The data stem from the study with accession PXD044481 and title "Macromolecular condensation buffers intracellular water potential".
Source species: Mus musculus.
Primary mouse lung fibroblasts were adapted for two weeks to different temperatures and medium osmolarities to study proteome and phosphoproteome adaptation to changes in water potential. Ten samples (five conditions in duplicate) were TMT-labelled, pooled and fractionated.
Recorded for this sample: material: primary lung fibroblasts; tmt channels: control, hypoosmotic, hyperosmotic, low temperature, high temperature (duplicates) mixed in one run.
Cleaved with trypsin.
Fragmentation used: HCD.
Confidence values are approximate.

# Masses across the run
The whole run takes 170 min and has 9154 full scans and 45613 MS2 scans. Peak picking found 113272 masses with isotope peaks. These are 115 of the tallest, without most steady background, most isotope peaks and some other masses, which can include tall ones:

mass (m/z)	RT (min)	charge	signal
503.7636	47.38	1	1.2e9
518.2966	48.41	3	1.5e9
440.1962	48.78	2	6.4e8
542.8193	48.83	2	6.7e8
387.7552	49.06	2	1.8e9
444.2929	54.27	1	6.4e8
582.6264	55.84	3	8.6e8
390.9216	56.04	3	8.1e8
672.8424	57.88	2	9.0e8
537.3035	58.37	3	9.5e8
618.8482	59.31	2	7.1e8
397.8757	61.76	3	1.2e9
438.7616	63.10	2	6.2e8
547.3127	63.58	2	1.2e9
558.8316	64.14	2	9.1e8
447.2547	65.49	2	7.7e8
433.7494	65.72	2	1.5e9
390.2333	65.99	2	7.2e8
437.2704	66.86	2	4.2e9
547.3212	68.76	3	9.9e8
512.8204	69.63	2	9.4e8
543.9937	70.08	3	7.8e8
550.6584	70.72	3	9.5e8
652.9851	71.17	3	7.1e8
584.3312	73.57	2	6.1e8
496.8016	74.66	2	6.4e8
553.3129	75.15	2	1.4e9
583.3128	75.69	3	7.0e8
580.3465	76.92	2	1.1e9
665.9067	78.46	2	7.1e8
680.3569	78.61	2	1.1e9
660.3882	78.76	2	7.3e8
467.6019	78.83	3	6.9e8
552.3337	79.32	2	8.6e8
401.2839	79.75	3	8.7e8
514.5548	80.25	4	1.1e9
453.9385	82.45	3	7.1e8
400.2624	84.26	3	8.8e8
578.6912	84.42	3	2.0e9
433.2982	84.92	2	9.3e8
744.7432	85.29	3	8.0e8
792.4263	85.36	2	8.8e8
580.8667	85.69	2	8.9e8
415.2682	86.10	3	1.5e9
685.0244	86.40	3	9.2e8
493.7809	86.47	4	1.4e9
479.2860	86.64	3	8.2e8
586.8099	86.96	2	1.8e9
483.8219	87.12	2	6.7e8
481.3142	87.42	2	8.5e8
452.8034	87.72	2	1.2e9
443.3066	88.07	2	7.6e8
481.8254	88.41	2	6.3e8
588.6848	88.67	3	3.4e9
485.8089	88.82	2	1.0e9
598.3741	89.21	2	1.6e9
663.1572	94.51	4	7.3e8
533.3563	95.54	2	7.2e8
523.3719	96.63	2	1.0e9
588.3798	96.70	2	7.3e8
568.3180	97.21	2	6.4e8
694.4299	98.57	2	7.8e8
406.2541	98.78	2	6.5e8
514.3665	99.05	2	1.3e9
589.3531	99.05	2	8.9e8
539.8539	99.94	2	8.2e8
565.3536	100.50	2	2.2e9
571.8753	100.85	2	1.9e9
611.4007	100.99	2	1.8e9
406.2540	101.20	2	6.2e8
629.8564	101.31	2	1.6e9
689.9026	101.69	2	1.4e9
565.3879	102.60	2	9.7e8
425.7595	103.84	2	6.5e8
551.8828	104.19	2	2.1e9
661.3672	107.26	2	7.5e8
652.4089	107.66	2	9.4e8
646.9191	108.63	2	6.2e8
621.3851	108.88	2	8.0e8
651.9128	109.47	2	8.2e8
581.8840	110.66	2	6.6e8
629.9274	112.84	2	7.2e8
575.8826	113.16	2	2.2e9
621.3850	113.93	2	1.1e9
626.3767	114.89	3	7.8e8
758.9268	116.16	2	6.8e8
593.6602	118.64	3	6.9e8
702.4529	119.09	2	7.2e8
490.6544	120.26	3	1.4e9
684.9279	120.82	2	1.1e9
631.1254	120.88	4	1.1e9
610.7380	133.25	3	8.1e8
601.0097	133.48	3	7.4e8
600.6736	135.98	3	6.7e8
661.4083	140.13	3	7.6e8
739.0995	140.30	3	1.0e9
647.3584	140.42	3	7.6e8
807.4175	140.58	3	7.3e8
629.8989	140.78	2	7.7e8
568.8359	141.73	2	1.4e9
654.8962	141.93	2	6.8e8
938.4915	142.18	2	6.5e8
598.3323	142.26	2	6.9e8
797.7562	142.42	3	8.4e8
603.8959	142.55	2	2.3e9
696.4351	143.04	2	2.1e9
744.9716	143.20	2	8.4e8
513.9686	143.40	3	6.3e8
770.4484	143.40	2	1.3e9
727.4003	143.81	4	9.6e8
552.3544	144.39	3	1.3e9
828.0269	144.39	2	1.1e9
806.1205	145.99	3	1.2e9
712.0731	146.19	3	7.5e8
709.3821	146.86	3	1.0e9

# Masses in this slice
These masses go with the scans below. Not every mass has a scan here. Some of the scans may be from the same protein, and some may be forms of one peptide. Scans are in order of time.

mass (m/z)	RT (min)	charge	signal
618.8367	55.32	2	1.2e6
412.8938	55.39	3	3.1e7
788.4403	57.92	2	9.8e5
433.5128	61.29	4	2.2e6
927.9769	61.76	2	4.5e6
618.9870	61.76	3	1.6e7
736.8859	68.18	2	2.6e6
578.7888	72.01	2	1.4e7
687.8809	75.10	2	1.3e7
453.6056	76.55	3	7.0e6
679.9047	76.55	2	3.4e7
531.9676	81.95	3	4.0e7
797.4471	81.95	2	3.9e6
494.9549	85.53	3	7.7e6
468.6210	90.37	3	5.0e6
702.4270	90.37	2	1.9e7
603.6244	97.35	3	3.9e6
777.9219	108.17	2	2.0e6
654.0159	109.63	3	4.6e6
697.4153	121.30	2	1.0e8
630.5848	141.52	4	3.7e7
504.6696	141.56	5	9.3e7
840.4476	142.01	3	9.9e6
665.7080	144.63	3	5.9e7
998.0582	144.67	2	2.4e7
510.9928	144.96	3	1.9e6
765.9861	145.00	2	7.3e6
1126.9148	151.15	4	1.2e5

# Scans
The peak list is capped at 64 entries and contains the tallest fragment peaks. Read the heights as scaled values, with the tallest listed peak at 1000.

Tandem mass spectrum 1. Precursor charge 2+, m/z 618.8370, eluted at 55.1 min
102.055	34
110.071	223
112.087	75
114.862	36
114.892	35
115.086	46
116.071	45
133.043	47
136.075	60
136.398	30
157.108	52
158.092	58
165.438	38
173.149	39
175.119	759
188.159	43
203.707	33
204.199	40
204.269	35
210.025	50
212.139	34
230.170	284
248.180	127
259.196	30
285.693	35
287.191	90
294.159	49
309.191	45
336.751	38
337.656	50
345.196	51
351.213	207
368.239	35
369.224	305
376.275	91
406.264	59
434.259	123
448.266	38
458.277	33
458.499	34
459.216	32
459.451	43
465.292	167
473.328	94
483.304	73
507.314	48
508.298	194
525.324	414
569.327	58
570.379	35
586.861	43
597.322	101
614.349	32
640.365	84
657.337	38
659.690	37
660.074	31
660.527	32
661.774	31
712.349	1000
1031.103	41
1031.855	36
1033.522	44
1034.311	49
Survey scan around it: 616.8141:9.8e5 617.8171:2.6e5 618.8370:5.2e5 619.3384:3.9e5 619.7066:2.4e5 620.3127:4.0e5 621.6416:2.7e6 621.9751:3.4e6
Peaks accounted for: [(175.119, "y1 +R"), (525.324, "y4 +PPR"), (287.191, "b1 +[TMT6plex]-G"), (434.259, "b2 +F"), (597.322, "b3 +Y"), (712.349, "b4 +D"), (157.108, "y1-H2O"), (158.092, "y1-NH3"), (507.314, "y4-H2O"), (508.298, "y4-NH3"), (259.196, "a1"), (406.264, "a2"), (569.327, "a3"), (351.213, "int(PPR)"), (112.087, "imm R-NH3"), (136.075, "imm Y"), (230.170, "intact tag")]
ID: [TMT6plex]-GFYDPPRR - very likely, 90%

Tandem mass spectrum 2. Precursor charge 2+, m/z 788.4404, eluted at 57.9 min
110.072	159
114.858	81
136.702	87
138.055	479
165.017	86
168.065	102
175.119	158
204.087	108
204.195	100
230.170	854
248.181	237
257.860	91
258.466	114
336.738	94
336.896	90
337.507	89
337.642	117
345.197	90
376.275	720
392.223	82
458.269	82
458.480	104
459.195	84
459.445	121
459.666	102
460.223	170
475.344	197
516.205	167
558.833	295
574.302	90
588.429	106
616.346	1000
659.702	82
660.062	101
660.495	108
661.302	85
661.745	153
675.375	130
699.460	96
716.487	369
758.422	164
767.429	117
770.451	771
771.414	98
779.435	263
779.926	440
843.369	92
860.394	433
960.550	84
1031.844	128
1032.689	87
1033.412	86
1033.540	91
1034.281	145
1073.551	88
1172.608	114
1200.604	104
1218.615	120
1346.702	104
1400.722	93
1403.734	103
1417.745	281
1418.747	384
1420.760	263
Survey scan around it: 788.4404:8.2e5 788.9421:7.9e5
Peaks accounted for: [(376.275, "y1 +K[TMT6plex]"), (475.344, "y2 +V"), (588.429, "y3 +L"), (716.487, "y4 +Q"), (960.550, "y6 +ED"), (558.833, "y7^2 +R"), (616.346, "y8^2 +D"), (345.197, "b1 +[TMT6plex]-D"), (460.223, "b2 +D"), (860.394, "b5 +RED"), (1200.604, "b8 +QLV"), (699.460, "y4-NH3"), (843.369, "b5-NH3"), (1172.608, "a8"), (779.435, "p-H2O^2"), (779.926, "p-NH3^2"), (516.205, "int(DRED)"), (230.170, "intact tag")]
ID: [TMT6plex]-DDREDQLVK[TMT6plex] - near certain, 99%

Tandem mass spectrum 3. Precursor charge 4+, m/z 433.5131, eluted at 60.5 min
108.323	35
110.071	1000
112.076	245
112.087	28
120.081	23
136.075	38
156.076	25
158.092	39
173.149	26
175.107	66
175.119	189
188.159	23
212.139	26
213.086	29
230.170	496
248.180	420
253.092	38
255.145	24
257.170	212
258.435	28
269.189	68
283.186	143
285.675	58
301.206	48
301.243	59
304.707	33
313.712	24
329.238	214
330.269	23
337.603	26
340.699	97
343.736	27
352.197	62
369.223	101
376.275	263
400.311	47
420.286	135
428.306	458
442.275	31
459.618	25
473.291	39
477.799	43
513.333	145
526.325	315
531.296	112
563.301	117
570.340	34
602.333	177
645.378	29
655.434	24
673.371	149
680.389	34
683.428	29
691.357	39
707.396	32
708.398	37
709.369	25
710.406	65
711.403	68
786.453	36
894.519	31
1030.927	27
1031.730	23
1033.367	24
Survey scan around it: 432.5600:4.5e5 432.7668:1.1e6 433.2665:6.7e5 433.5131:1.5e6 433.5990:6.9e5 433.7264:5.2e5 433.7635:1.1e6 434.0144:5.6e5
Peaks accounted for: [(175.119, "y1 +R"), (369.223, "y3 +PP"), (420.286, "y5^2 +K[TMT6plex]L"), (477.799, "y6^2 +D"), (526.325, "y7^2 +P"), (329.238, "b1 +[TMT6plex]-V"), (428.306, "b2 +V"), (283.186, "b3^2 +H"), (680.389, "b4 +D"), (340.699, "b4^2"), (158.092, "y1-NH3"), (255.145, "y2-NH3"), (352.197, "y3-NH3"), (301.243, "a1"), (400.311, "a2"), (213.086, "int(DP)"), (253.092, "int(HD)"), (473.291, "int(DK[TMT6plex])"), (570.340, "int(PDK[TMT6plex])"), (683.428, "int(PDK[TMT6plex]L)"), (110.071, "imm H"), (112.087, "imm R-NH3"), (230.170, "intact tag")]
ID: [TMT6plex]-VVHDPDK[TMT6plex]LPPR - near certain, 99%

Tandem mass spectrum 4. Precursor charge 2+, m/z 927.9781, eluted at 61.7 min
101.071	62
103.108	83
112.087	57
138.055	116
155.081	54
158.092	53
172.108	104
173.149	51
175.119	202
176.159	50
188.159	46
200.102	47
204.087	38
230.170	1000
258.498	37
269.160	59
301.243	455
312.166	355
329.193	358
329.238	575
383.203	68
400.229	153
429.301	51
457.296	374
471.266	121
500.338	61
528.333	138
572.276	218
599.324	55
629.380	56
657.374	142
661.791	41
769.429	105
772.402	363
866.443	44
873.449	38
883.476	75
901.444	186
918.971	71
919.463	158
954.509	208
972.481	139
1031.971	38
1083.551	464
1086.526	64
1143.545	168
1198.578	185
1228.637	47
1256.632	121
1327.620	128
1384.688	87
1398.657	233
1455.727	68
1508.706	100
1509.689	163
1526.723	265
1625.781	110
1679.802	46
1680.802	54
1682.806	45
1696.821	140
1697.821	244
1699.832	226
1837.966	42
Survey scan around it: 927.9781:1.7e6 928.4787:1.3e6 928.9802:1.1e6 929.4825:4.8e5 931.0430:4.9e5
Peaks accounted for: [(175.119, "y1 +R"), (329.193, "y3 +PG"), (400.229, "y4 +A"), (471.266, "y5 +A"), (599.324, "y6 +Q"), (769.429, "y8 +GL"), (883.476, "y9 +N"), (954.509, "y10 +A"), (1083.551, "y11 +E"), (1198.578, "y12 +D"), (1327.620, "y13 +E"), (1398.657, "y14 +A"), (1526.723, "y15 +Q"), (329.238, "b1 +[TMT6plex]-V"), (457.296, "b2 +Q"), (528.333, "b3 +A"), (657.374, "b4 +E"), (772.402, "b5 +D"), (901.444, "b6 +E"), (972.481, "b7 +A"), (1086.526, "b8 +N"), (1143.545, "b9 +G"), (1256.632, "b10 +L"), (1384.688, "b11 +Q"), (1455.727, "b12 +A"), (158.092, "y1-NH3"), (312.166, "y3-NH3"), (383.203, "y4-NH3"), (866.443, "y9-NH3"), (1508.706, "y15-H2O"), (1509.689, "y15-NH3"), (301.243, "a1"), (429.301, "a2"), (500.338, "a3"), (629.380, "a4"), (873.449, "a6"), (1228.637, "a10"), (918.971, "p-H2O^2"), (919.463, "p-NH3^2"), (155.081, "int(PG)"), (172.108, "int(QA-CO)"), (200.102, "int(QA)"), (101.071, "imm Q"), (112.087, "imm R-NH3"), (230.170, "intact tag")]
ID: [TMT6plex]-VQAEDEANGLQAAPGR - near certain, 99%

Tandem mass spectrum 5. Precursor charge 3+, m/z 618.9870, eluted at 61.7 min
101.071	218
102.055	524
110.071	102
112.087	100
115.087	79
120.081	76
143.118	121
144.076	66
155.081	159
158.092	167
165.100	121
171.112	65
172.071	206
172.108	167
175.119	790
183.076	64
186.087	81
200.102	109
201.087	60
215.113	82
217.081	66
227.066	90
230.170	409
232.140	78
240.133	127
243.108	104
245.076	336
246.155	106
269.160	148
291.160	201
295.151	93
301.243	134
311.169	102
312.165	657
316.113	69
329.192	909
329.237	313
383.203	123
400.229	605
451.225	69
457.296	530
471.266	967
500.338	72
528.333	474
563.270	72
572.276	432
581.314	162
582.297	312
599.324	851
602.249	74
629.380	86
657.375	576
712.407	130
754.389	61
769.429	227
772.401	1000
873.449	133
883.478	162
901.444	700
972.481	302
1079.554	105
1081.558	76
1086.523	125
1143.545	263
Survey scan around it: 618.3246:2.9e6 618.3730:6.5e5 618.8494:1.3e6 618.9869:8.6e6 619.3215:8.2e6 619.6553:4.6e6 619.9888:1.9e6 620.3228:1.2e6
The same neutral mass as scan 4, at another charge and at about the same time. The peaks in common include that scan's b9, y1, y3, y4, y5, y6, y8 and y9.
Peaks accounted for: [(175.119, "y1 +R"), (232.140, "y2 +G"), (329.192, "y3 +P"), (165.100, "y3^2"), (400.229, "y4 +A"), (471.266, "y5 +A"), (599.324, "y6 +Q"), (712.407, "y7 +L"), (769.429, "y8 +G"), (883.478, "y9 +N"), (329.237, "b1 +[TMT6plex]-V"), (457.296, "b2 +Q"), (528.333, "b3 +A"), (657.375, "b4 +E"), (772.401, "b5 +D"), (901.444, "b6 +E"), (972.481, "b7 +A"), (1086.523, "b8 +N"), (1143.545, "b9 +G"), (158.092, "y1-NH3"), (215.113, "y2-NH3"), (312.165, "y3-NH3"), (383.203, "y4-NH3"), (582.297, "y6-NH3"), (754.389, "b5-H2O"), (301.243, "a1"), (500.338, "a3"), (629.380, "a4"), (873.449, "a6"), (143.118, "int(GL-CO)"), (144.076, "int(NG-CO)"), (155.081, "int(PG)"), (171.112, "int(GL)"), (172.071, "int(NG)"), (172.108, "int(QA-CO)"), (183.076, "int(AE-H2O)"), (186.087, "int(AN)"), (200.102, "int(QA)"), (201.087, "int(AE)"), (217.081, "int(ED-CO)"), (227.066, "int(ED-H2O)"), (240.133, "int(AAP)"), (243.108, "int(ANG)"), (245.076, "int(ED)"), (316.113, "int(AED)"), (101.071, "imm Q"), (102.055, "imm E"), (112.087, "imm R-NH3"), (230.170, "intact tag")]
ID: [TMT6plex]-VQAEDEANGLQAAPGR - near certain, 99%

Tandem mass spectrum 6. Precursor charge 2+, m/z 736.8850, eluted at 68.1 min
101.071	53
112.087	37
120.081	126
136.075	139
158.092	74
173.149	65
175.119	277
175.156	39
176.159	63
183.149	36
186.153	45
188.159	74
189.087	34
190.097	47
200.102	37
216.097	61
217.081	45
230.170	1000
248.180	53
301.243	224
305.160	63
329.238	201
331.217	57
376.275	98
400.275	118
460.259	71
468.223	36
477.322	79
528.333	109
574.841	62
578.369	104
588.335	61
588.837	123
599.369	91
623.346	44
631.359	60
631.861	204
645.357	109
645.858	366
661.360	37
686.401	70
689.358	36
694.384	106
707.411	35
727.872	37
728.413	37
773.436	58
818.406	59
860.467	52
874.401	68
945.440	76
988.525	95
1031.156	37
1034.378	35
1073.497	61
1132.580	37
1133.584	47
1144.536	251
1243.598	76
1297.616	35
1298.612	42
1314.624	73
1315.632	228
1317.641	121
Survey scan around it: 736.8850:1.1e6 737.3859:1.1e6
Peaks accounted for: [(175.119, "y1 +R"), (874.401, "y7"), (945.440, "y8 +A"), (1073.497, "y9 +Q"), (1144.536, "y10 +A"), (329.238, "b1 +[TMT6plex]-V"), (400.275, "b2 +A"), (528.333, "b3 +Q"), (599.369, "b4 +A"), (686.401, "b5 +S"), (773.436, "b6 +S"), (860.467, "b7 +S"), (988.525, "b8 +Q"), (158.092, "y1-NH3"), (305.160, "y2-NH3"), (468.223, "y3-NH3"), (1133.584, "b9-H2O"), (301.243, "a1"), (101.071, "imm Q"), (112.087, "imm R-NH3"), (120.081, "imm F"), (136.075, "imm Y"), (230.170, "intact tag")]
ID: [TMT6plex]-VAQASSSQYFR - near certain, 99%

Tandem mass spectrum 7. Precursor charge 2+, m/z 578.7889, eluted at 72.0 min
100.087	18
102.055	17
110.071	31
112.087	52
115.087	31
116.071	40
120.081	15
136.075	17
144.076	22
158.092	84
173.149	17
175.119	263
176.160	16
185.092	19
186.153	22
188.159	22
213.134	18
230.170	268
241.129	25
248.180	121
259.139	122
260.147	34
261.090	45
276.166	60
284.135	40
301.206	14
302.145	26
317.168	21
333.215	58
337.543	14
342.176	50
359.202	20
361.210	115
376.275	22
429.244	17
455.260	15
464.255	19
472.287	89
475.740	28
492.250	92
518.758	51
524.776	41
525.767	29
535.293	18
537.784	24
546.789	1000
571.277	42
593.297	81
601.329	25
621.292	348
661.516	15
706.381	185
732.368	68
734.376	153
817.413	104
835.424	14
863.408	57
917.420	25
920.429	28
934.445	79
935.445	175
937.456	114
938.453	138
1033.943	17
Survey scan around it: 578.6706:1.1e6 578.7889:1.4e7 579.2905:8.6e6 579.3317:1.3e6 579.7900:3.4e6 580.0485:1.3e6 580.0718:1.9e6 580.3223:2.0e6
Peaks accounted for: [(175.119, "y1 +R"), (276.166, "y2 +T"), (361.210, "b1 +[TMT6plex]-M"), (492.250, "b2 +M"), (621.292, "b3 +E"), (734.376, "b4 +I"), (158.092, "y1-NH3"), (259.139, "y2-NH3"), (359.202, "y3-CH4SO"), (472.287, "y4-CH4SO"), (601.329, "y5-CH4SO"), (732.368, "y6-CH4SO"), (817.413, "b5-CH4SO"), (863.408, "b5-H2O"), (333.215, "a1"), (464.255, "a2"), (593.297, "a3"), (706.381, "a4"), (546.789, "p-CH4SO^2"), (102.055, "imm E"), (112.087, "imm R-NH3"), (230.170, "intact tag")]
ID: [TMT6plex]-MMEIM[Oxidation]TR - near certain, 99%

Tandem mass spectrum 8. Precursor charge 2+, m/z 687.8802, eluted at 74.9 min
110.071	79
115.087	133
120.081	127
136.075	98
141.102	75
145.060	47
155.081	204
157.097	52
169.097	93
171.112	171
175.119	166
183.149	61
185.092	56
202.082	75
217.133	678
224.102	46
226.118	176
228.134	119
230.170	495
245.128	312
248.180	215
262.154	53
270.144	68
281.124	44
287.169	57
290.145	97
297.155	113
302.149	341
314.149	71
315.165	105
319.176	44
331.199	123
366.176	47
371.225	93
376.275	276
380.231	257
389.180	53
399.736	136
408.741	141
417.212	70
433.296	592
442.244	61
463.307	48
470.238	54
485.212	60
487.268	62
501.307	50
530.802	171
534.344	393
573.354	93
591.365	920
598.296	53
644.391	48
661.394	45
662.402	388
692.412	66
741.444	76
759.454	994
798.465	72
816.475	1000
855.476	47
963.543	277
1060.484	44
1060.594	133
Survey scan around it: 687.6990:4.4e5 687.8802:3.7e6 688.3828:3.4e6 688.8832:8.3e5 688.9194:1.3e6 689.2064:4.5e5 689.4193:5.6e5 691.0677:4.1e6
Peaks accounted for: [(376.275, "y1 +K[TMT6plex]"), (433.296, "y2 +G"), (534.344, "y3 +T"), (591.365, "y4 +G"), (662.402, "y5 +A"), (759.454, "y6 +P"), (380.231, "y6^2"), (816.475, "y7 +G"), (408.741, "y7^2"), (963.543, "y8 +F"), (1060.594, "y9 +P"), (530.802, "y9^2"), (171.112, "b2 +LG"), (228.134, "b3 +G"), (315.165, "b4 +S"), (573.354, "y4-H2O"), (644.391, "y5-H2O"), (741.444, "y6-H2O"), (371.225, "y6-H2O^2"), (798.465, "y7-H2O"), (399.736, "y7-H2O^2"), (297.155, "b4-H2O"), (598.296, "b7-H2O"), (287.169, "a4"), (141.102, "int(PA-CO)"), (145.060, "int(GS)"), (155.081, "int(GP)"), (157.097, "int(SP-CO)"), (169.097, "int(PA)"), (185.092, "int(SP)"), (202.082, "int(GGS)"), (217.133, "int(PF-CO)"), (226.118, "int(GPA)"), (245.128, "int(PF)"), (302.149, "int(PFG)"), (389.180, "int(GSPF)"), (470.238, "int(PFGPA)"), (120.081, "imm F"), (230.170, "intact tag")]
ID: LGGSPFGPAGTGK[TMT6plex] - near certain, 99%

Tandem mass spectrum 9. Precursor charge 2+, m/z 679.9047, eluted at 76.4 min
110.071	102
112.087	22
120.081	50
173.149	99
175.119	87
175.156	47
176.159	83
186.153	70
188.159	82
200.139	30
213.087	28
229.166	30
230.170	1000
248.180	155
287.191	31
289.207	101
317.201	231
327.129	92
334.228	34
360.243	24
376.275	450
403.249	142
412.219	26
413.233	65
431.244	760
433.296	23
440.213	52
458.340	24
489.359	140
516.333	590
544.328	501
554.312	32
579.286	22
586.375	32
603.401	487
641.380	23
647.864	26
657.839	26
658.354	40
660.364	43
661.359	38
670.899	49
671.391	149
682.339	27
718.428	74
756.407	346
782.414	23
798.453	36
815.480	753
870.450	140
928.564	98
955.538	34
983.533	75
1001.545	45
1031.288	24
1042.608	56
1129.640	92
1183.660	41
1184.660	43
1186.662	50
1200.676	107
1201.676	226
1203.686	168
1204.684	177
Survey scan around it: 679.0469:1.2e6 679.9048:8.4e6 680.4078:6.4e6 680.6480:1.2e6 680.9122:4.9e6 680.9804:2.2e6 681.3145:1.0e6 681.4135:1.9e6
Peaks accounted for: [(376.275, "y1 +K[TMT6plex]"), (489.359, "y2 +L"), (603.401, "y3 +N"), (718.428, "y4 +D"), (815.480, "y5 +P"), (928.564, "y6 +L"), (1042.608, "y7 +N"), (317.201, "b1 +[TMT6plex]-S"), (431.244, "b2 +N"), (544.328, "b3 +L"), (641.380, "b4 +P"), (756.407, "b5 +D"), (870.450, "b6 +N"), (983.533, "b7 +L"), (586.375, "y3-NH3"), (798.453, "y5-NH3"), (413.233, "b2-H2O"), (289.207, "a1"), (403.249, "a2"), (516.333, "a3"), (955.538, "a7"), (670.899, "p-H2O^2"), (671.391, "p-NH3^2"), (213.087, "int(PD)"), (327.129, "int(PDN)"), (440.213, "int(NLPD)"), (230.170, "intact tag")]
ID: [TMT6plex]-SNLPDNLK[TMT6plex] - near certain, 99%

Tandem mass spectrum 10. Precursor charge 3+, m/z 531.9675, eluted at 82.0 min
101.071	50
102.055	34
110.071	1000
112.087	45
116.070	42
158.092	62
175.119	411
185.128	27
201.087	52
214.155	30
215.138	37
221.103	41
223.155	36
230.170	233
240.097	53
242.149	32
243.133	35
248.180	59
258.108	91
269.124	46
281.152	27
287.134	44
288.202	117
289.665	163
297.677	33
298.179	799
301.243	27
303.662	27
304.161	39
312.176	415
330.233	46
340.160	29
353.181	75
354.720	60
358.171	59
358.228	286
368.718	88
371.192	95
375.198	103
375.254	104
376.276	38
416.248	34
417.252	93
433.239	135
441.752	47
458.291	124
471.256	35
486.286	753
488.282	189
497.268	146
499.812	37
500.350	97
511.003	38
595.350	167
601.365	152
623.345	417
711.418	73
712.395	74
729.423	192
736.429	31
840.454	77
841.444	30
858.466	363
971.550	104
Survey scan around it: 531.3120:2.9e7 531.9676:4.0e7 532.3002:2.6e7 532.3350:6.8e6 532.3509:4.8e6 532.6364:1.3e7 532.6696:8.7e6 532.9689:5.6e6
Peaks accounted for: [(175.119, "y1 +R"), (304.161, "y2 +E"), (375.198, "y3 +A"), (488.282, "y4 +L"), (601.365, "y5 +L"), (729.423, "y6 +Q"), (858.466, "y7 +E"), (971.550, "y8 +I"), (358.228, "b1 +[TMT6plex]-Q"), (486.286, "b2 +Q"), (623.345, "b3 +H"), (312.176, "b3^2"), (736.429, "b4 +I"), (368.718, "b4^2"), (433.239, "b5^2 +E"), (497.268, "b6^2 +Q"), (158.092, "y1-NH3"), (287.134, "y2-NH3"), (358.171, "y3-NH3"), (471.256, "y4-NH3"), (711.418, "y6-H2O"), (712.395, "y6-NH3"), (840.454, "y7-H2O"), (841.444, "y7-NH3"), (303.662, "b3-NH3^2"), (330.233, "a1"), (458.291, "a2"), (595.350, "a3"), (185.128, "int(LA)"), (201.087, "int(AE)"), (214.155, "int(QL-CO)"), (215.138, "int(IE-CO)"), (240.097, "int(EQ-H2O)"), (242.149, "int(QL)"), (243.133, "int(IE)"), (258.108, "int(EQ)"), (353.181, "int(IEQ-H2O)"), (371.192, "int(IEQ)"), (101.071, "imm Q"), (102.055, "imm E"), (110.071, "imm H"), (112.087, "imm R-NH3"), (230.170, "intact tag")]
ID: [TMT6plex]-QQHIEQLLAER - near certain, 99%

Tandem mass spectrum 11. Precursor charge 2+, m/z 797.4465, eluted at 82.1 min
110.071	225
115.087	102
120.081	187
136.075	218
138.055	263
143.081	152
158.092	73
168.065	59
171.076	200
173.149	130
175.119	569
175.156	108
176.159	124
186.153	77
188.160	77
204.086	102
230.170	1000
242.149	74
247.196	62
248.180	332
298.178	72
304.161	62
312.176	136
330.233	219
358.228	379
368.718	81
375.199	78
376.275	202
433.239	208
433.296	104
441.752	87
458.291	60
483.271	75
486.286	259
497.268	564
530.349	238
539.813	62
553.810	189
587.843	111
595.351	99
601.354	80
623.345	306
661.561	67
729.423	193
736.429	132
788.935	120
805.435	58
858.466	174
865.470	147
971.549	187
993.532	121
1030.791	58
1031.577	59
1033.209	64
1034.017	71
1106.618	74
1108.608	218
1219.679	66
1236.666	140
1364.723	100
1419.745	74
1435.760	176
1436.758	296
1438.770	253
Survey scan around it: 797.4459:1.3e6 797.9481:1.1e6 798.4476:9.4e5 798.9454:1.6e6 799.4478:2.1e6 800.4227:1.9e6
Same neutral mass as scan 10, in a different charge state and at about the same time. Shared peaks include scan 10's b5^2, b6^2, y1, y2, y3, y6, y7 and y8.
Peaks accounted for: [(175.119, "y1 +R"), (304.161, "y2 +E"), (375.199, "y3 +A"), (729.423, "y6 +QLL"), (858.466, "y7 +E"), (971.549, "y8 +I"), (1108.608, "y9 +H"), (1236.666, "y10 +Q"), (358.228, "b1 +[TMT6plex]-Q"), (486.286, "b2 +Q"), (623.345, "b3 +H"), (736.429, "b4 +I"), (865.470, "b5 +E"), (433.239, "b5^2"), (993.532, "b6 +Q"), (497.268, "b6^2"), (1106.618, "b7 +L"), (553.810, "b7^2"), (158.092, "y1-NH3"), (330.233, "a1"), (458.291, "a2"), (595.351, "a3"), (788.935, "p-NH3^2"), (242.149, "int(QL)"), (110.071, "imm H"), (230.170, "intact tag")]
ID: [TMT6plex]-QQHIEQLLAER - near certain, 99%

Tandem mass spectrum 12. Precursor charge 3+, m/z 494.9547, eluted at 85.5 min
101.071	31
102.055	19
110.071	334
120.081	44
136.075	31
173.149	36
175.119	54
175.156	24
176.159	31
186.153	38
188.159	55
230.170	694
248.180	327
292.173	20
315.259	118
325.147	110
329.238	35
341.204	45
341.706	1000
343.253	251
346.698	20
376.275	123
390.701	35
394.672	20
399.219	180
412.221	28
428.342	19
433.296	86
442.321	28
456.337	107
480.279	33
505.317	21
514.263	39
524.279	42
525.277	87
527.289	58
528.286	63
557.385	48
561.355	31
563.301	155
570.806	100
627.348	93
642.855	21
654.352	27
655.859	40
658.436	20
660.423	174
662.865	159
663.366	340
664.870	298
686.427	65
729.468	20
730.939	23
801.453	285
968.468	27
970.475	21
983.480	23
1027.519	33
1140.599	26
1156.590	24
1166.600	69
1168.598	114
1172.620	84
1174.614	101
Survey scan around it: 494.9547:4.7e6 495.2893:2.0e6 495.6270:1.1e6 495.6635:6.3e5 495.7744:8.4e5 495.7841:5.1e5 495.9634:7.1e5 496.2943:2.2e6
Peaks accounted for: [(376.275, "y1 +K[TMT6plex]"), (433.296, "y2 +G"), (561.355, "y3 +Q"), (660.423, "y4 +V"), (399.219, "y5^2 +D[Cation:Na]"), (1027.519, "y7 +TE"), (514.263, "y7^2"), (1140.599, "y8 +I"), (570.806, "y8^2"), (343.253, "b1 +[TMT6plex]-L"), (456.337, "b2 +I"), (557.385, "b3 +T"), (686.427, "b4 +E"), (390.701, "y5-NH3^2"), (315.259, "a1"), (428.342, "a2"), (658.436, "a4"), (101.071, "imm Q"), (102.055, "imm E"), (230.170, "intact tag")]
ID: [TMT6plex]-LITEDVQGK[TMT6plex] and a sodium ion in place of a proton (+21.982 Da), position not fixed by the fragments - very likely, 90%

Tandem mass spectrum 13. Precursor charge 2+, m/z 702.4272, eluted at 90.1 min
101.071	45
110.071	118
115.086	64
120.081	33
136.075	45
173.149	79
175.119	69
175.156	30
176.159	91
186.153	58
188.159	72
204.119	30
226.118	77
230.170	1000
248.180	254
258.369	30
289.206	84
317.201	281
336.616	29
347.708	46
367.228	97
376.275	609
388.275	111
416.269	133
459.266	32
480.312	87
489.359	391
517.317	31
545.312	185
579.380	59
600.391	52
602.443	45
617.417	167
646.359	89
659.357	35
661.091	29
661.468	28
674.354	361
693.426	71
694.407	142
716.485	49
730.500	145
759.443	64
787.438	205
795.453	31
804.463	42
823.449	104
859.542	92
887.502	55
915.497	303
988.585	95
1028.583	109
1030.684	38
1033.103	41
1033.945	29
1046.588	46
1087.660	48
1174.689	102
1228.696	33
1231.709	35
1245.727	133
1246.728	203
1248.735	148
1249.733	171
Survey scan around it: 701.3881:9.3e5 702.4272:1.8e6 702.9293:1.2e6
Peaks accounted for: [(376.275, "y1 +K[TMT6plex]"), (489.359, "y2 +L"), (617.417, "y3 +Q"), (730.500, "y4 +L"), (859.542, "y5 +E"), (988.585, "y6 +E"), (1087.660, "y7 +V"), (317.201, "b1 +[TMT6plex]-S"), (416.269, "b2 +V"), (545.312, "b3 +E"), (674.354, "b4 +E"), (787.438, "b5 +L"), (915.497, "b6 +Q"), (1028.583, "b7 +L"), (600.391, "y3-NH3"), (289.206, "a1"), (388.275, "a2"), (517.317, "a3"), (646.359, "a4"), (759.443, "a5"), (887.502, "a6"), (693.426, "p-H2O^2"), (101.071, "imm Q"), (230.170, "intact tag")]
ID: [TMT6plex]-SVEELQLK[TMT6plex] - near certain, 99%

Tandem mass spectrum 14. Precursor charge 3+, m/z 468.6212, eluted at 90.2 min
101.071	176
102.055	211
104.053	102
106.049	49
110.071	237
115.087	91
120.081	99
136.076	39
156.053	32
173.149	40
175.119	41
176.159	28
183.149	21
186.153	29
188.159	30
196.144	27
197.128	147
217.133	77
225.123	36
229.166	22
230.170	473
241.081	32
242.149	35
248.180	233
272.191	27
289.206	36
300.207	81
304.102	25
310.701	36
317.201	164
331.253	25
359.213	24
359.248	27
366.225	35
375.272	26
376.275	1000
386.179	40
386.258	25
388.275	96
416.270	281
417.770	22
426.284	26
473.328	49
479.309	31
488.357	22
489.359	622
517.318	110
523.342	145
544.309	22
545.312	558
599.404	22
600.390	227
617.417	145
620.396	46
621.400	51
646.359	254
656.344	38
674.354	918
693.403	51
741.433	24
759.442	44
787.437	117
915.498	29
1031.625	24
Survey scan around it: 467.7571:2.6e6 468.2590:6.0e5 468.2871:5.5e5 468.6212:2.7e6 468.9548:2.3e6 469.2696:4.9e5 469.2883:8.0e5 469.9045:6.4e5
The same neutral mass as scan 13, at another charge and at about the same time. Recurring here: that scan's b2, b3, b4, b5, b6, y1, y2 and y3.
Peaks accounted for: [(376.275, "y1 +K[TMT6plex]"), (489.359, "y2 +L"), (617.417, "y3 +Q"), (317.201, "b1 +[TMT6plex]-S"), (416.270, "b2 +V"), (545.312, "b3 +E"), (674.354, "b4 +E"), (787.437, "b5 +L"), (915.498, "b6 +Q"), (359.248, "y1-NH3"), (599.404, "y3-H2O"), (600.390, "y3-NH3"), (656.344, "b4-H2O"), (289.206, "a1"), (388.275, "a2"), (517.318, "a3"), (646.359, "a4"), (759.442, "a5"), (242.149, "int(LQ)"), (101.071, "imm Q"), (102.055, "imm E"), (230.170, "intact tag")]
ID: [TMT6plex]-SVEELQLK[TMT6plex] - near certain, 99%

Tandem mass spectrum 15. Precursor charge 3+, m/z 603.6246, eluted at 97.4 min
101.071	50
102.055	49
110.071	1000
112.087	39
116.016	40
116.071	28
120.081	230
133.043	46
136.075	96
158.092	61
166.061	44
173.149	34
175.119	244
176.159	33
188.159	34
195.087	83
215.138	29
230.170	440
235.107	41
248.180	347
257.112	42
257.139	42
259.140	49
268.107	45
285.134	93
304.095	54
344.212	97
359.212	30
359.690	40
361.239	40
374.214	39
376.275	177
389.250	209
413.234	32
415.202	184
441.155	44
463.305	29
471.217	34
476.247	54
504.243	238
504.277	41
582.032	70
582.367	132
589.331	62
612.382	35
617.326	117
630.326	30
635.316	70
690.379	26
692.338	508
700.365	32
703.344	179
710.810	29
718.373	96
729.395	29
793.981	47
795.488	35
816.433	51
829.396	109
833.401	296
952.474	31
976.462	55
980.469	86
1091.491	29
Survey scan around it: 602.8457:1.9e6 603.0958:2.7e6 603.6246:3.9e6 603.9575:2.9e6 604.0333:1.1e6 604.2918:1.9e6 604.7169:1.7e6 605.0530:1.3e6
Peaks accounted for: [(175.119, "y1 +R"), (389.250, "y3 +LT"), (504.277, "y4 +D"), (635.316, "y5 +M"), (692.338, "y6 +G"), (829.396, "y7 +H"), (415.202, "y7^2"), (976.462, "y8 +F"), (1091.491, "y9 +N[Deamidated]"), (344.212, "b1 +[TMT6plex]-N"), (504.243, "b2 +C[Carbamidomethyl]"), (617.326, "b3 +L"), (718.373, "b4 +T"), (833.401, "b5 +N[Deamidated]"), (980.469, "b6 +F"), (710.810, "b10^2"), (158.092, "y1-NH3"), (259.140, "y2-NH3"), (700.365, "b4-H2O"), (476.247, "a2"), (589.331, "a3"), (690.379, "a4"), (952.474, "a6"), (195.087, "int(HG)"), (215.138, "int(LT)"), (257.139, "int(FH-CO)"), (285.134, "int(FH)"), (304.095, "int(GMD)"), (441.155, "int(HGMD)"), (110.071, "imm H"), (112.087, "imm R-NH3"), (120.081, "imm F"), (133.043, "imm C(cam)"), (230.170, "intact tag")]
ID: [TMT6plex]-NC[Carbamidomethyl]LTN[Deamidated]FHGMDLTR - near certain, 99%

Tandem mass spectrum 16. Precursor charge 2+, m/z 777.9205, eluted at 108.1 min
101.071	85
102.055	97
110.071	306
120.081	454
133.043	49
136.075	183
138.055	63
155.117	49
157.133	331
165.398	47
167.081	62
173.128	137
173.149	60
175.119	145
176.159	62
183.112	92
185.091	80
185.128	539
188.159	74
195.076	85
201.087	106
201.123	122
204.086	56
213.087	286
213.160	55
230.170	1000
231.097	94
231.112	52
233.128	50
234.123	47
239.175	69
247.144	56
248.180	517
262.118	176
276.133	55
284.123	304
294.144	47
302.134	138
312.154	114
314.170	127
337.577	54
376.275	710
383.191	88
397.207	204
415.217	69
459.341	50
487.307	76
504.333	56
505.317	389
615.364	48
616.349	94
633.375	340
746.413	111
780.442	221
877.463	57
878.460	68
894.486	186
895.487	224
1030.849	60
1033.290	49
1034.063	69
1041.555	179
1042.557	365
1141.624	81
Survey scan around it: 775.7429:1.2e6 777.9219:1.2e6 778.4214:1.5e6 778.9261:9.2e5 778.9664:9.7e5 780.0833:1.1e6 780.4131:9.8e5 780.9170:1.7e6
Peaks accounted for: [(376.275, "y1 +K[TMT6plex]"), (505.317, "y2 +E"), (633.375, "y3 +Q"), (780.442, "y4 +F"), (894.486, "y5 +N"), (1041.555, "y6 +F"), (185.128, "b2 +LA"), (314.170, "b3 +E"), (415.217, "b4 +T"), (487.307, "y2-H2O"), (615.364, "y3-H2O"), (616.349, "y3-NH3"), (877.463, "y5-NH3"), (397.207, "b4-H2O"), (157.133, "a2"), (284.123, "int(AET-H2O)"), (302.134, "int(AET)"), (101.071, "imm Q"), (102.055, "imm E"), (120.081, "imm F"), (230.170, "intact tag")]
ID: LAETVFNFQEK[TMT6plex] - near certain, 99%

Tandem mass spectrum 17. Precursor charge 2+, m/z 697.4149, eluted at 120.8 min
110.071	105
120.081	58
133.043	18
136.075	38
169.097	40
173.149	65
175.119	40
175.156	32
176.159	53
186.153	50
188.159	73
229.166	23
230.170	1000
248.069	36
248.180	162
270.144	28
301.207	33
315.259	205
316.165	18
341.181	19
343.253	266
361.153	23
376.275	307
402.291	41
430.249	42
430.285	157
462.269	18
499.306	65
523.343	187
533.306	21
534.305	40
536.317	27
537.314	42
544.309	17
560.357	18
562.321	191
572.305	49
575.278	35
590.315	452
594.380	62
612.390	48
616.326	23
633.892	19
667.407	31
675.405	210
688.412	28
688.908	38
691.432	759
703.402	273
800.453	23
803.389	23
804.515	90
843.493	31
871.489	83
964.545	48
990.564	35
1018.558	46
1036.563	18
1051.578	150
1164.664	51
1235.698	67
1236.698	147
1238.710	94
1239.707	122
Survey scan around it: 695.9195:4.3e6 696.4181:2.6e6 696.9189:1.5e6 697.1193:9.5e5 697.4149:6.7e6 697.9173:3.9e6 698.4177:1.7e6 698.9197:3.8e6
Peaks accounted for: [(376.275, "y1 +K[TMT6plex]"), (523.343, "y2 +F"), (594.380, "y3 +A"), (691.432, "y4 +P"), (804.515, "y5 +L"), (964.545, "y6 +C[Carbamidomethyl]"), (1051.578, "y7 +S"), (343.253, "b1 +[TMT6plex]-L"), (430.285, "b2 +S"), (590.315, "b3 +C[Carbamidomethyl]"), (703.402, "b4 +L"), (800.453, "b5 +P"), (871.489, "b6 +A"), (1018.558, "b7 +F"), (572.305, "b3-H2O"), (315.259, "a1"), (402.291, "a2"), (562.321, "a3"), (675.405, "a4"), (843.493, "a6"), (990.564, "a7"), (688.412, "p-H2O^2"), (688.908, "p-NH3^2"), (169.097, "int(PA)"), (248.069, "int(SC[Carbamidomethyl])"), (316.165, "int(PAF)"), (361.153, "int(SC[Carbamidomethyl]L)"), (120.081, "imm F"), (133.043, "imm C(cam)"), (230.170, "intact tag")]
ID: [TMT6plex]-LSC[Carbamidomethyl]LPAFK[TMT6plex] - near certain, 99%

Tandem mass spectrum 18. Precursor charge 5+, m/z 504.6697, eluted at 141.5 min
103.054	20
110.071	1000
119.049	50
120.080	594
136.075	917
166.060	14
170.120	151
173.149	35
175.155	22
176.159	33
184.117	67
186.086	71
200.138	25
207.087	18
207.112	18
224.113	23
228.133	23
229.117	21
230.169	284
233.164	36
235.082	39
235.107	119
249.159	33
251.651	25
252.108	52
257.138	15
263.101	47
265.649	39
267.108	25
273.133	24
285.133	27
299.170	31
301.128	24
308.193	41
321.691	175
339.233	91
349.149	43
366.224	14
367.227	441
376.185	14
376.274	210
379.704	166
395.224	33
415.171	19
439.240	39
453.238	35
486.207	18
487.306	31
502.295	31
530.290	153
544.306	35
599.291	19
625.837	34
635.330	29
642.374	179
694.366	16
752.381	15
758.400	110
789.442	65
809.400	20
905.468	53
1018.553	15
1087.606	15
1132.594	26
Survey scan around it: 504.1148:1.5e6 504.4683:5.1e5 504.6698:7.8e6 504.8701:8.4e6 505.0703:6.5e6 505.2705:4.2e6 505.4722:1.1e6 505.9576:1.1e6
Peaks accounted for: [(376.274, "y1 +K[TMT6plex]"), (642.374, "y3 +HE"), (321.691, "y3^2"), (789.442, "y4 +F"), (395.224, "y4^2"), (1087.606, "y7 +ANL"), (544.306, "y7^2"), (625.837, "y8^2 +Y"), (694.366, "y9^2 +H"), (367.227, "b1 +[TMT6plex]-H"), (184.117, "b1^2"), (530.290, "b2 +Y"), (265.649, "b2^2"), (758.400, "b4 +LD"), (379.704, "b4^2"), (905.468, "b5 +F"), (453.238, "b5^2"), (1018.553, "b6 +I"), (1132.594, "b7 +N"), (635.330, "b8^2 +H"), (752.381, "b10^2 +YA"), (809.400, "b11^2 +N"), (487.306, "y2-H2O"), (339.233, "a1"), (502.295, "a2"), (186.086, "int(AN)"), (200.138, "int(IN-CO)"), (207.112, "int(YA-CO)"), (224.113, "int(NH-CO)"), (228.133, "int(IN)"), (229.117, "int(LD)"), (235.107, "int(YA)"), (252.108, "int(NH)"), (257.138, "int(FH-CO)"), (263.101, "int(DF)"), (267.108, "int(HE)"), (273.133, "int(HY-CO)"), (285.133, "int(FH)"), (299.170, "int(ANL)"), (301.128, "int(HY)"), (349.149, "int(YAN)"), (376.185, "int(LDF)"), (415.171, "int(NHY)"), (486.207, "int(NHYA)"), (110.071, "imm H"), (120.080, "imm F"), (136.075, "imm Y"), (230.169, "intact tag")]
ID: [TMT6plex]-HYLDFINHYANLFHEK[TMT6plex] - near certain, 99%

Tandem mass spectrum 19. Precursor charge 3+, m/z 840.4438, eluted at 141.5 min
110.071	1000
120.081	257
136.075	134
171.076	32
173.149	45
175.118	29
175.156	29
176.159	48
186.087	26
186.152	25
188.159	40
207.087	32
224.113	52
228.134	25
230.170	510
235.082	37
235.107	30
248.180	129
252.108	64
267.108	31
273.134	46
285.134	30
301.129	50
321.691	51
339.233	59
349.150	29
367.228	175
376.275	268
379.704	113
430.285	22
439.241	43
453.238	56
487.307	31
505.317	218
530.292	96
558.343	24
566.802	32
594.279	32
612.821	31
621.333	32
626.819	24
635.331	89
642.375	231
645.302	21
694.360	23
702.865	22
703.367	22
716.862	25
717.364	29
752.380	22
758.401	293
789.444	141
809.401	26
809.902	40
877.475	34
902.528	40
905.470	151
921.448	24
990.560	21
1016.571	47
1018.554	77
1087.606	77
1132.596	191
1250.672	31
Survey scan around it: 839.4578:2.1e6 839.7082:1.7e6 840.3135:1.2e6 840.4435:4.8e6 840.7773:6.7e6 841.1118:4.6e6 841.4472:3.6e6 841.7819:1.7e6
The same neutral mass as scan 18, at another charge and at about the same time. The peaks in common include that scan's b8^2, b10^2, b11^2, y1, y3, y3^2, y4 and y7.
Peaks accounted for: [(376.275, "y1 +K[TMT6plex]"), (505.317, "y2 +E"), (642.375, "y3 +H"), (321.691, "y3^2"), (789.444, "y4 +F"), (902.528, "y5 +L"), (1016.571, "y6 +N"), (1087.606, "y7 +A"), (1250.672, "y8 +Y"), (367.228, "b1 +[TMT6plex]-H"), (530.292, "b2 +Y"), (758.401, "b4 +LD"), (379.704, "b4^2"), (905.470, "b5 +F"), (453.238, "b5^2"), (1018.554, "b6 +I"), (1132.596, "b7 +N"), (566.802, "b7^2"), (635.331, "b8^2 +H"), (716.862, "b9^2 +Y"), (752.380, "b10^2 +A"), (809.401, "b11^2 +N"), (487.307, "y2-H2O"), (626.819, "b8-NH3^2"), (339.233, "a1"), (877.475, "a5"), (990.560, "a6"), (186.087, "int(AN)"), (224.113, "int(NH-CO)"), (228.134, "int(IN)"), (235.107, "int(YA)"), (252.108, "int(NH)"), (267.108, "int(HE)"), (273.134, "int(HY-CO)"), (285.134, "int(FH)"), (301.129, "int(HY)"), (349.150, "int(YAN)"), (110.071, "imm H"), (120.081, "imm F"), (136.075, "imm Y"), (230.170, "intact tag"), (717.364, "b9^2 isotope"), (809.902, "b11^2 isotope")]
ID: [TMT6plex]-HYLDFINHYANLFHEK[TMT6plex] - near certain, 99%

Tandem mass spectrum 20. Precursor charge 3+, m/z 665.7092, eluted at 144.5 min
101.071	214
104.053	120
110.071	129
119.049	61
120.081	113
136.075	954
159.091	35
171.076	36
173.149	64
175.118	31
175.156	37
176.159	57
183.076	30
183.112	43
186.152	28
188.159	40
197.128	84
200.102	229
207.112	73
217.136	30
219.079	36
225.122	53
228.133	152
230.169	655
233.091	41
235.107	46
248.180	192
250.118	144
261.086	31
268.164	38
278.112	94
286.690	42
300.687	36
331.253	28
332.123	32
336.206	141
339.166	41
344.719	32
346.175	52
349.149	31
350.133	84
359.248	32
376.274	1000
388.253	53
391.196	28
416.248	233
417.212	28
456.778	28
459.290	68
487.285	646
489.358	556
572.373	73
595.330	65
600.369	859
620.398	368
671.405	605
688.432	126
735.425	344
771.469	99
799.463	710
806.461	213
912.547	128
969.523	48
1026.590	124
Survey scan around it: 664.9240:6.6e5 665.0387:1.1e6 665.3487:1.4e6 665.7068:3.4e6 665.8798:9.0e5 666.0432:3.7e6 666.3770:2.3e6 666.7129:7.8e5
Peaks accounted for: [(376.274, "y1 +K[TMT6plex]"), (489.358, "y2 +L"), (620.398, "y3 +M"), (735.425, "y4 +D"), (806.461, "y5 +A"), (969.523, "y6 +Y"), (416.248, "b1 +[TMT6plex]-W"), (487.285, "b2 +A"), (600.369, "b3 +I"), (671.405, "b4 +A"), (799.463, "b5 +Q"), (912.547, "b6 +L"), (1026.590, "b7 +N"), (359.248, "y1-NH3"), (388.253, "a1"), (459.290, "a2"), (572.373, "a3"), (771.469, "a5"), (200.102, "int(AQ)"), (207.112, "int(YA-CO)"), (228.133, "int(LN)"), (235.107, "int(YA)"), (250.118, "int(NY-CO)"), (278.112, "int(NY)"), (349.149, "int(NYA)"), (350.133, "int(YAD)"), (391.196, "int(LNY)"), (101.071, "imm Q"), (104.053, "imm M"), (136.075, "imm Y"), (159.091, "imm W"), (230.169, "intact tag")]
ID: [TMT6plex]-WAIAQLNYADMLK[TMT6plex] - near certain, 99%

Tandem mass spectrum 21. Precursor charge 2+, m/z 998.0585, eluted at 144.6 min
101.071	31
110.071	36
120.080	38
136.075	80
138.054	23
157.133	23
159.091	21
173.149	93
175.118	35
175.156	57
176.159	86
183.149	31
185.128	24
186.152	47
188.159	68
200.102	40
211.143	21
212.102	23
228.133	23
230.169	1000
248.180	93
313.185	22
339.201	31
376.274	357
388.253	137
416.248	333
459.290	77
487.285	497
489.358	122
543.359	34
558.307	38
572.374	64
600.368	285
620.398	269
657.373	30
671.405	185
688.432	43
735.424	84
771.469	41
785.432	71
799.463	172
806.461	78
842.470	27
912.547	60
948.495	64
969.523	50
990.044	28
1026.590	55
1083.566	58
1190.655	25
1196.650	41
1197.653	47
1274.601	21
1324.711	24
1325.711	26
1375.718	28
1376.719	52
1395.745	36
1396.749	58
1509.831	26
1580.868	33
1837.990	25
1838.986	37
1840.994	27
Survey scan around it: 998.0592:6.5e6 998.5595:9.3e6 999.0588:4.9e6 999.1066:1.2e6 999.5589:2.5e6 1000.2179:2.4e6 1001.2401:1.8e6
Same neutral mass as scan 20, at another charge and at about the same time. The peaks in common include that scan's b6, b7, y1, y2, y3, y4, y5 and y6.
Peaks accounted for: [(376.274, "y1 +K[TMT6plex]"), (489.358, "y2 +L"), (620.398, "y3 +M"), (735.424, "y4 +D"), (806.461, "y5 +A"), (969.523, "y6 +Y"), (1083.566, "y7 +N"), (1196.650, "y8 +L"), (1324.711, "y9 +Q"), (1395.745, "y10 +A"), (416.248, "b1 +[TMT6plex]-W"), (487.285, "b2 +A"), (600.368, "b3 +I"), (671.405, "b4 +A"), (799.463, "b5 +Q"), (912.547, "b6 +L"), (1026.590, "b7 +N"), (1375.718, "b10 +YAD"), (388.253, "a1"), (459.290, "a2"), (572.374, "a3"), (771.469, "a5"), (157.133, "int(AI-CO)"), (185.128, "int(AI)"), (200.102, "int(AQ)"), (228.133, "int(LN)"), (313.185, "int(IAQ)"), (101.071, "imm Q"), (136.075, "imm Y"), (159.091, "imm W"), (230.169, "intact tag"), (1197.653, "y8 isotope"), (1325.711, "y9 isotope"), (1396.749, "y10 isotope")]
ID: [TMT6plex]-WAIAQLNYADMLK[TMT6plex] - near certain, 99%

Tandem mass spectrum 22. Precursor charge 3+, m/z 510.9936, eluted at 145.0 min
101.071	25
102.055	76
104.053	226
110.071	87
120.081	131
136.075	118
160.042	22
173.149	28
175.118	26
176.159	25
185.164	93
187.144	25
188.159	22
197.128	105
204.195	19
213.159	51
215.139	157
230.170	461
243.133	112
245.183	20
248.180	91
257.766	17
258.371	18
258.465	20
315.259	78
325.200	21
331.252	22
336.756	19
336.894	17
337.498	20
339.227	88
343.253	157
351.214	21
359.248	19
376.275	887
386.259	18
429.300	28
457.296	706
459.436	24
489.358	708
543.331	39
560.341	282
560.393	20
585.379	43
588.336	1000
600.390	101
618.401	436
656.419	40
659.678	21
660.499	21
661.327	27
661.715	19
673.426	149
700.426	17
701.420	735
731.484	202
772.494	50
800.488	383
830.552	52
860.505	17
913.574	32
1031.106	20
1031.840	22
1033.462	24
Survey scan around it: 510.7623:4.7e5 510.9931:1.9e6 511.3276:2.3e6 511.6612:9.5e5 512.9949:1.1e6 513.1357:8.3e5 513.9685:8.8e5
Peaks accounted for: [(376.275, "y1 +K[TMT6plex]"), (489.358, "y2 +L"), (245.183, "y2^2"), (618.401, "y3 +E"), (731.484, "y4 +I"), (830.552, "y5 +V"), (343.253, "b1 +[TMT6plex]-I"), (457.296, "b2 +N"), (588.336, "b3 +M"), (701.420, "b4 +L"), (800.488, "b5 +V"), (913.574, "b6 +I"), (359.248, "y1-NH3"), (600.390, "y3-H2O"), (315.259, "a1"), (429.300, "a2"), (560.341, "a3"), (673.426, "a4"), (772.494, "a5"), (185.164, "int(LV-CO)"), (213.159, "int(LV)"), (215.139, "int(IE-CO)"), (243.133, "int(IE)"), (102.055, "imm E"), (104.053, "imm M"), (230.170, "intact tag")]
ID: [TMT6plex]-INMLVIELK[TMT6plex] - near certain, 99%

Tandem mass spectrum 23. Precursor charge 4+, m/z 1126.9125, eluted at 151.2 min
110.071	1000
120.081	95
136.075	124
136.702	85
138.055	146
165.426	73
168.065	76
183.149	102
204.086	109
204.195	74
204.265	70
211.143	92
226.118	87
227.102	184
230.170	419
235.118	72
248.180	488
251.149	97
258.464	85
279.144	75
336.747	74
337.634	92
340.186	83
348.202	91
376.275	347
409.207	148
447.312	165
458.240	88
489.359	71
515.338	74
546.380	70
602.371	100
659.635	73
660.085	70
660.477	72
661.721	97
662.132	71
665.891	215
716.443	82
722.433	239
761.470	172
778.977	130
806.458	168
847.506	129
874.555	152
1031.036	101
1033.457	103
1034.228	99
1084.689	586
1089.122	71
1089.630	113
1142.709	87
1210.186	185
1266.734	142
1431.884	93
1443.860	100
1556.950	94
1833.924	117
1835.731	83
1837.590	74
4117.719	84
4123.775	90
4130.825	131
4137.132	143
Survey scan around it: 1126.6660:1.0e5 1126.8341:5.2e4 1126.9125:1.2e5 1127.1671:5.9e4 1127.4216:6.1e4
Peaks accounted for: [(376.275, "y1 +K[TMT6plex]"), (447.312, "y2 +A"), (546.380, "y3 +V"), (761.470, "y5 +TN"), (874.555, "y6 +I"), (1084.689, "y8 +PI"), (1431.884, "y11 +PIH"), (716.443, "y11^2"), (1142.709, "b6"), (665.891, "b8^2 +MG"), (1443.860, "b9 +L"), (722.433, "b9^2"), (1556.950, "b10 +L"), (778.977, "b10^2"), (847.506, "b11^2 +H"), (1089.122, "b15^2"), (1210.186, "b17^2 +IE"), (1266.734, "b18^2 +I"), (602.371, "y9-H2O^2"), (183.149, "int(IP-CO)"), (211.143, "int(IP)"), (227.102, "int(PE)"), (235.118, "int(HP)"), (251.149, "int(LH)"), (340.186, "int(EIP)"), (348.202, "int(PIH)"), (110.071, "imm H"), (230.170, "intact tag"), (1089.630, "b15^2 isotope")]
ID: [TMT6plex]-K[TMT6plex]IAELEMGLLHLQQNIEIPEISLPIHPIITNVAK[TMT6plex] via the M+2 peak - very likely, 90%

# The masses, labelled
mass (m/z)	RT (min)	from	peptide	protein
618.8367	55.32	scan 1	[TMT6plex]-GFYDPPRR	Hnrnph3
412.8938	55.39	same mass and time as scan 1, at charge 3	[TMT6plex]-GFYDPPRR	Hnrnph3
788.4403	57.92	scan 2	[TMT6plex]-DDREDQLVK[TMT6plex]	Clip1
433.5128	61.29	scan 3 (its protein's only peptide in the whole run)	[TMT6plex]-VVHDPDK[TMT6plex]LPPR	Oxa1l (rests on one peptide)
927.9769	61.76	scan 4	[TMT6plex]-VQAEDEANGLQAAPGR	Clip1
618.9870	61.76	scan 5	[TMT6plex]-VQAEDEANGLQAAPGR	Clip1
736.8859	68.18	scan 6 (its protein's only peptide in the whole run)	[TMT6plex]-VAQASSSQYFR	Map3k5 (rests on one peptide)
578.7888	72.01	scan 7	[TMT6plex]-MMEIM[Oxidation]TR	Rps3a
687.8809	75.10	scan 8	LGGSPFGPAGTGK[TMT6plex]	Dync1h1
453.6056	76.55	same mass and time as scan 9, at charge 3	[TMT6plex]-SNLPDNLK[TMT6plex]	Dync1h1
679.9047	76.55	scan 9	[TMT6plex]-SNLPDNLK[TMT6plex]	Dync1h1
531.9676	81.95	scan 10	[TMT6plex]-QQHIEQLLAER	Clip1 (or a close relative)
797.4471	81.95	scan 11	[TMT6plex]-QQHIEQLLAER	Clip1 (or a close relative)
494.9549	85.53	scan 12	[TMT6plex]-LITEDVQGK[TMT6plex] with a sodium ion in place of a proton (+21.982 Da) (unlocalised)	Rps3a
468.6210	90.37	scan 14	[TMT6plex]-SVEELQLK[TMT6plex]	Clip1
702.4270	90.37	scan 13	[TMT6plex]-SVEELQLK[TMT6plex]	Clip1
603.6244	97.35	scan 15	[TMT6plex]-NC[Carbamidomethyl]LTN[Deamidated]FHGMDLTR	Rps3a
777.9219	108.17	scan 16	LAETVFNFQEK[TMT6plex]	Dync1h1
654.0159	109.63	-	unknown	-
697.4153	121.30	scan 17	[TMT6plex]-LSC[Carbamidomethyl]LPAFK[TMT6plex]	Dync1h1
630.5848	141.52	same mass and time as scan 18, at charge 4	[TMT6plex]-HYLDFINHYANLFHEK[TMT6plex]	Dync1h1
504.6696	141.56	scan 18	[TMT6plex]-HYLDFINHYANLFHEK[TMT6plex]	Dync1h1
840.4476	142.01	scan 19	[TMT6plex]-HYLDFINHYANLFHEK[TMT6plex]	Dync1h1
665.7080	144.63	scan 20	[TMT6plex]-WAIAQLNYADMLK[TMT6plex]	Dync1h1
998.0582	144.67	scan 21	[TMT6plex]-WAIAQLNYADMLK[TMT6plex]	Dync1h1
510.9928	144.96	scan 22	[TMT6plex]-INMLVIELK[TMT6plex]	Dync1h1
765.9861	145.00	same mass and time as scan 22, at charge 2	[TMT6plex]-INMLVIELK[TMT6plex]	Dync1h1
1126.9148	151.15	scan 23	[TMT6plex]-K[TMT6plex]IAELEMGLLHLQQNIEIPEISLPIHPIITNVAK[TMT6plex] via the M+2 peak	Dync1h1

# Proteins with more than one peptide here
- Scans 2, 4, 5, 10, 11, 13 and 14: 4 peptides of CAP-Gly domain-containing linker protein 1 (Clip1, Q922J3). These scans cover residues 128-143, 360-370, 866-874 and 910-917 of its 1391 residues. 1 of the peptides could also come from a close relative.
- Scans 7, 12 and 15: 3 peptides of Small ribosomal subunit protein eS1 (Rps3a, P97351). These scans cover residues 86-107 and 168-174 of its 264 residues.
- Scans 8, 9, 16, 17, 18, 19, 20, 21, 22 and 23: 8 peptides of Cytoplasmic dynein 1 heavy chain 1 (Dync1h1, Q9JHU4). These scans cover residues 183-216, 834-844, 1394-1402, 1898-1910, 2024-2031, 3173-3188, 3393-3405 and 3936-3943 of its 4644 residues.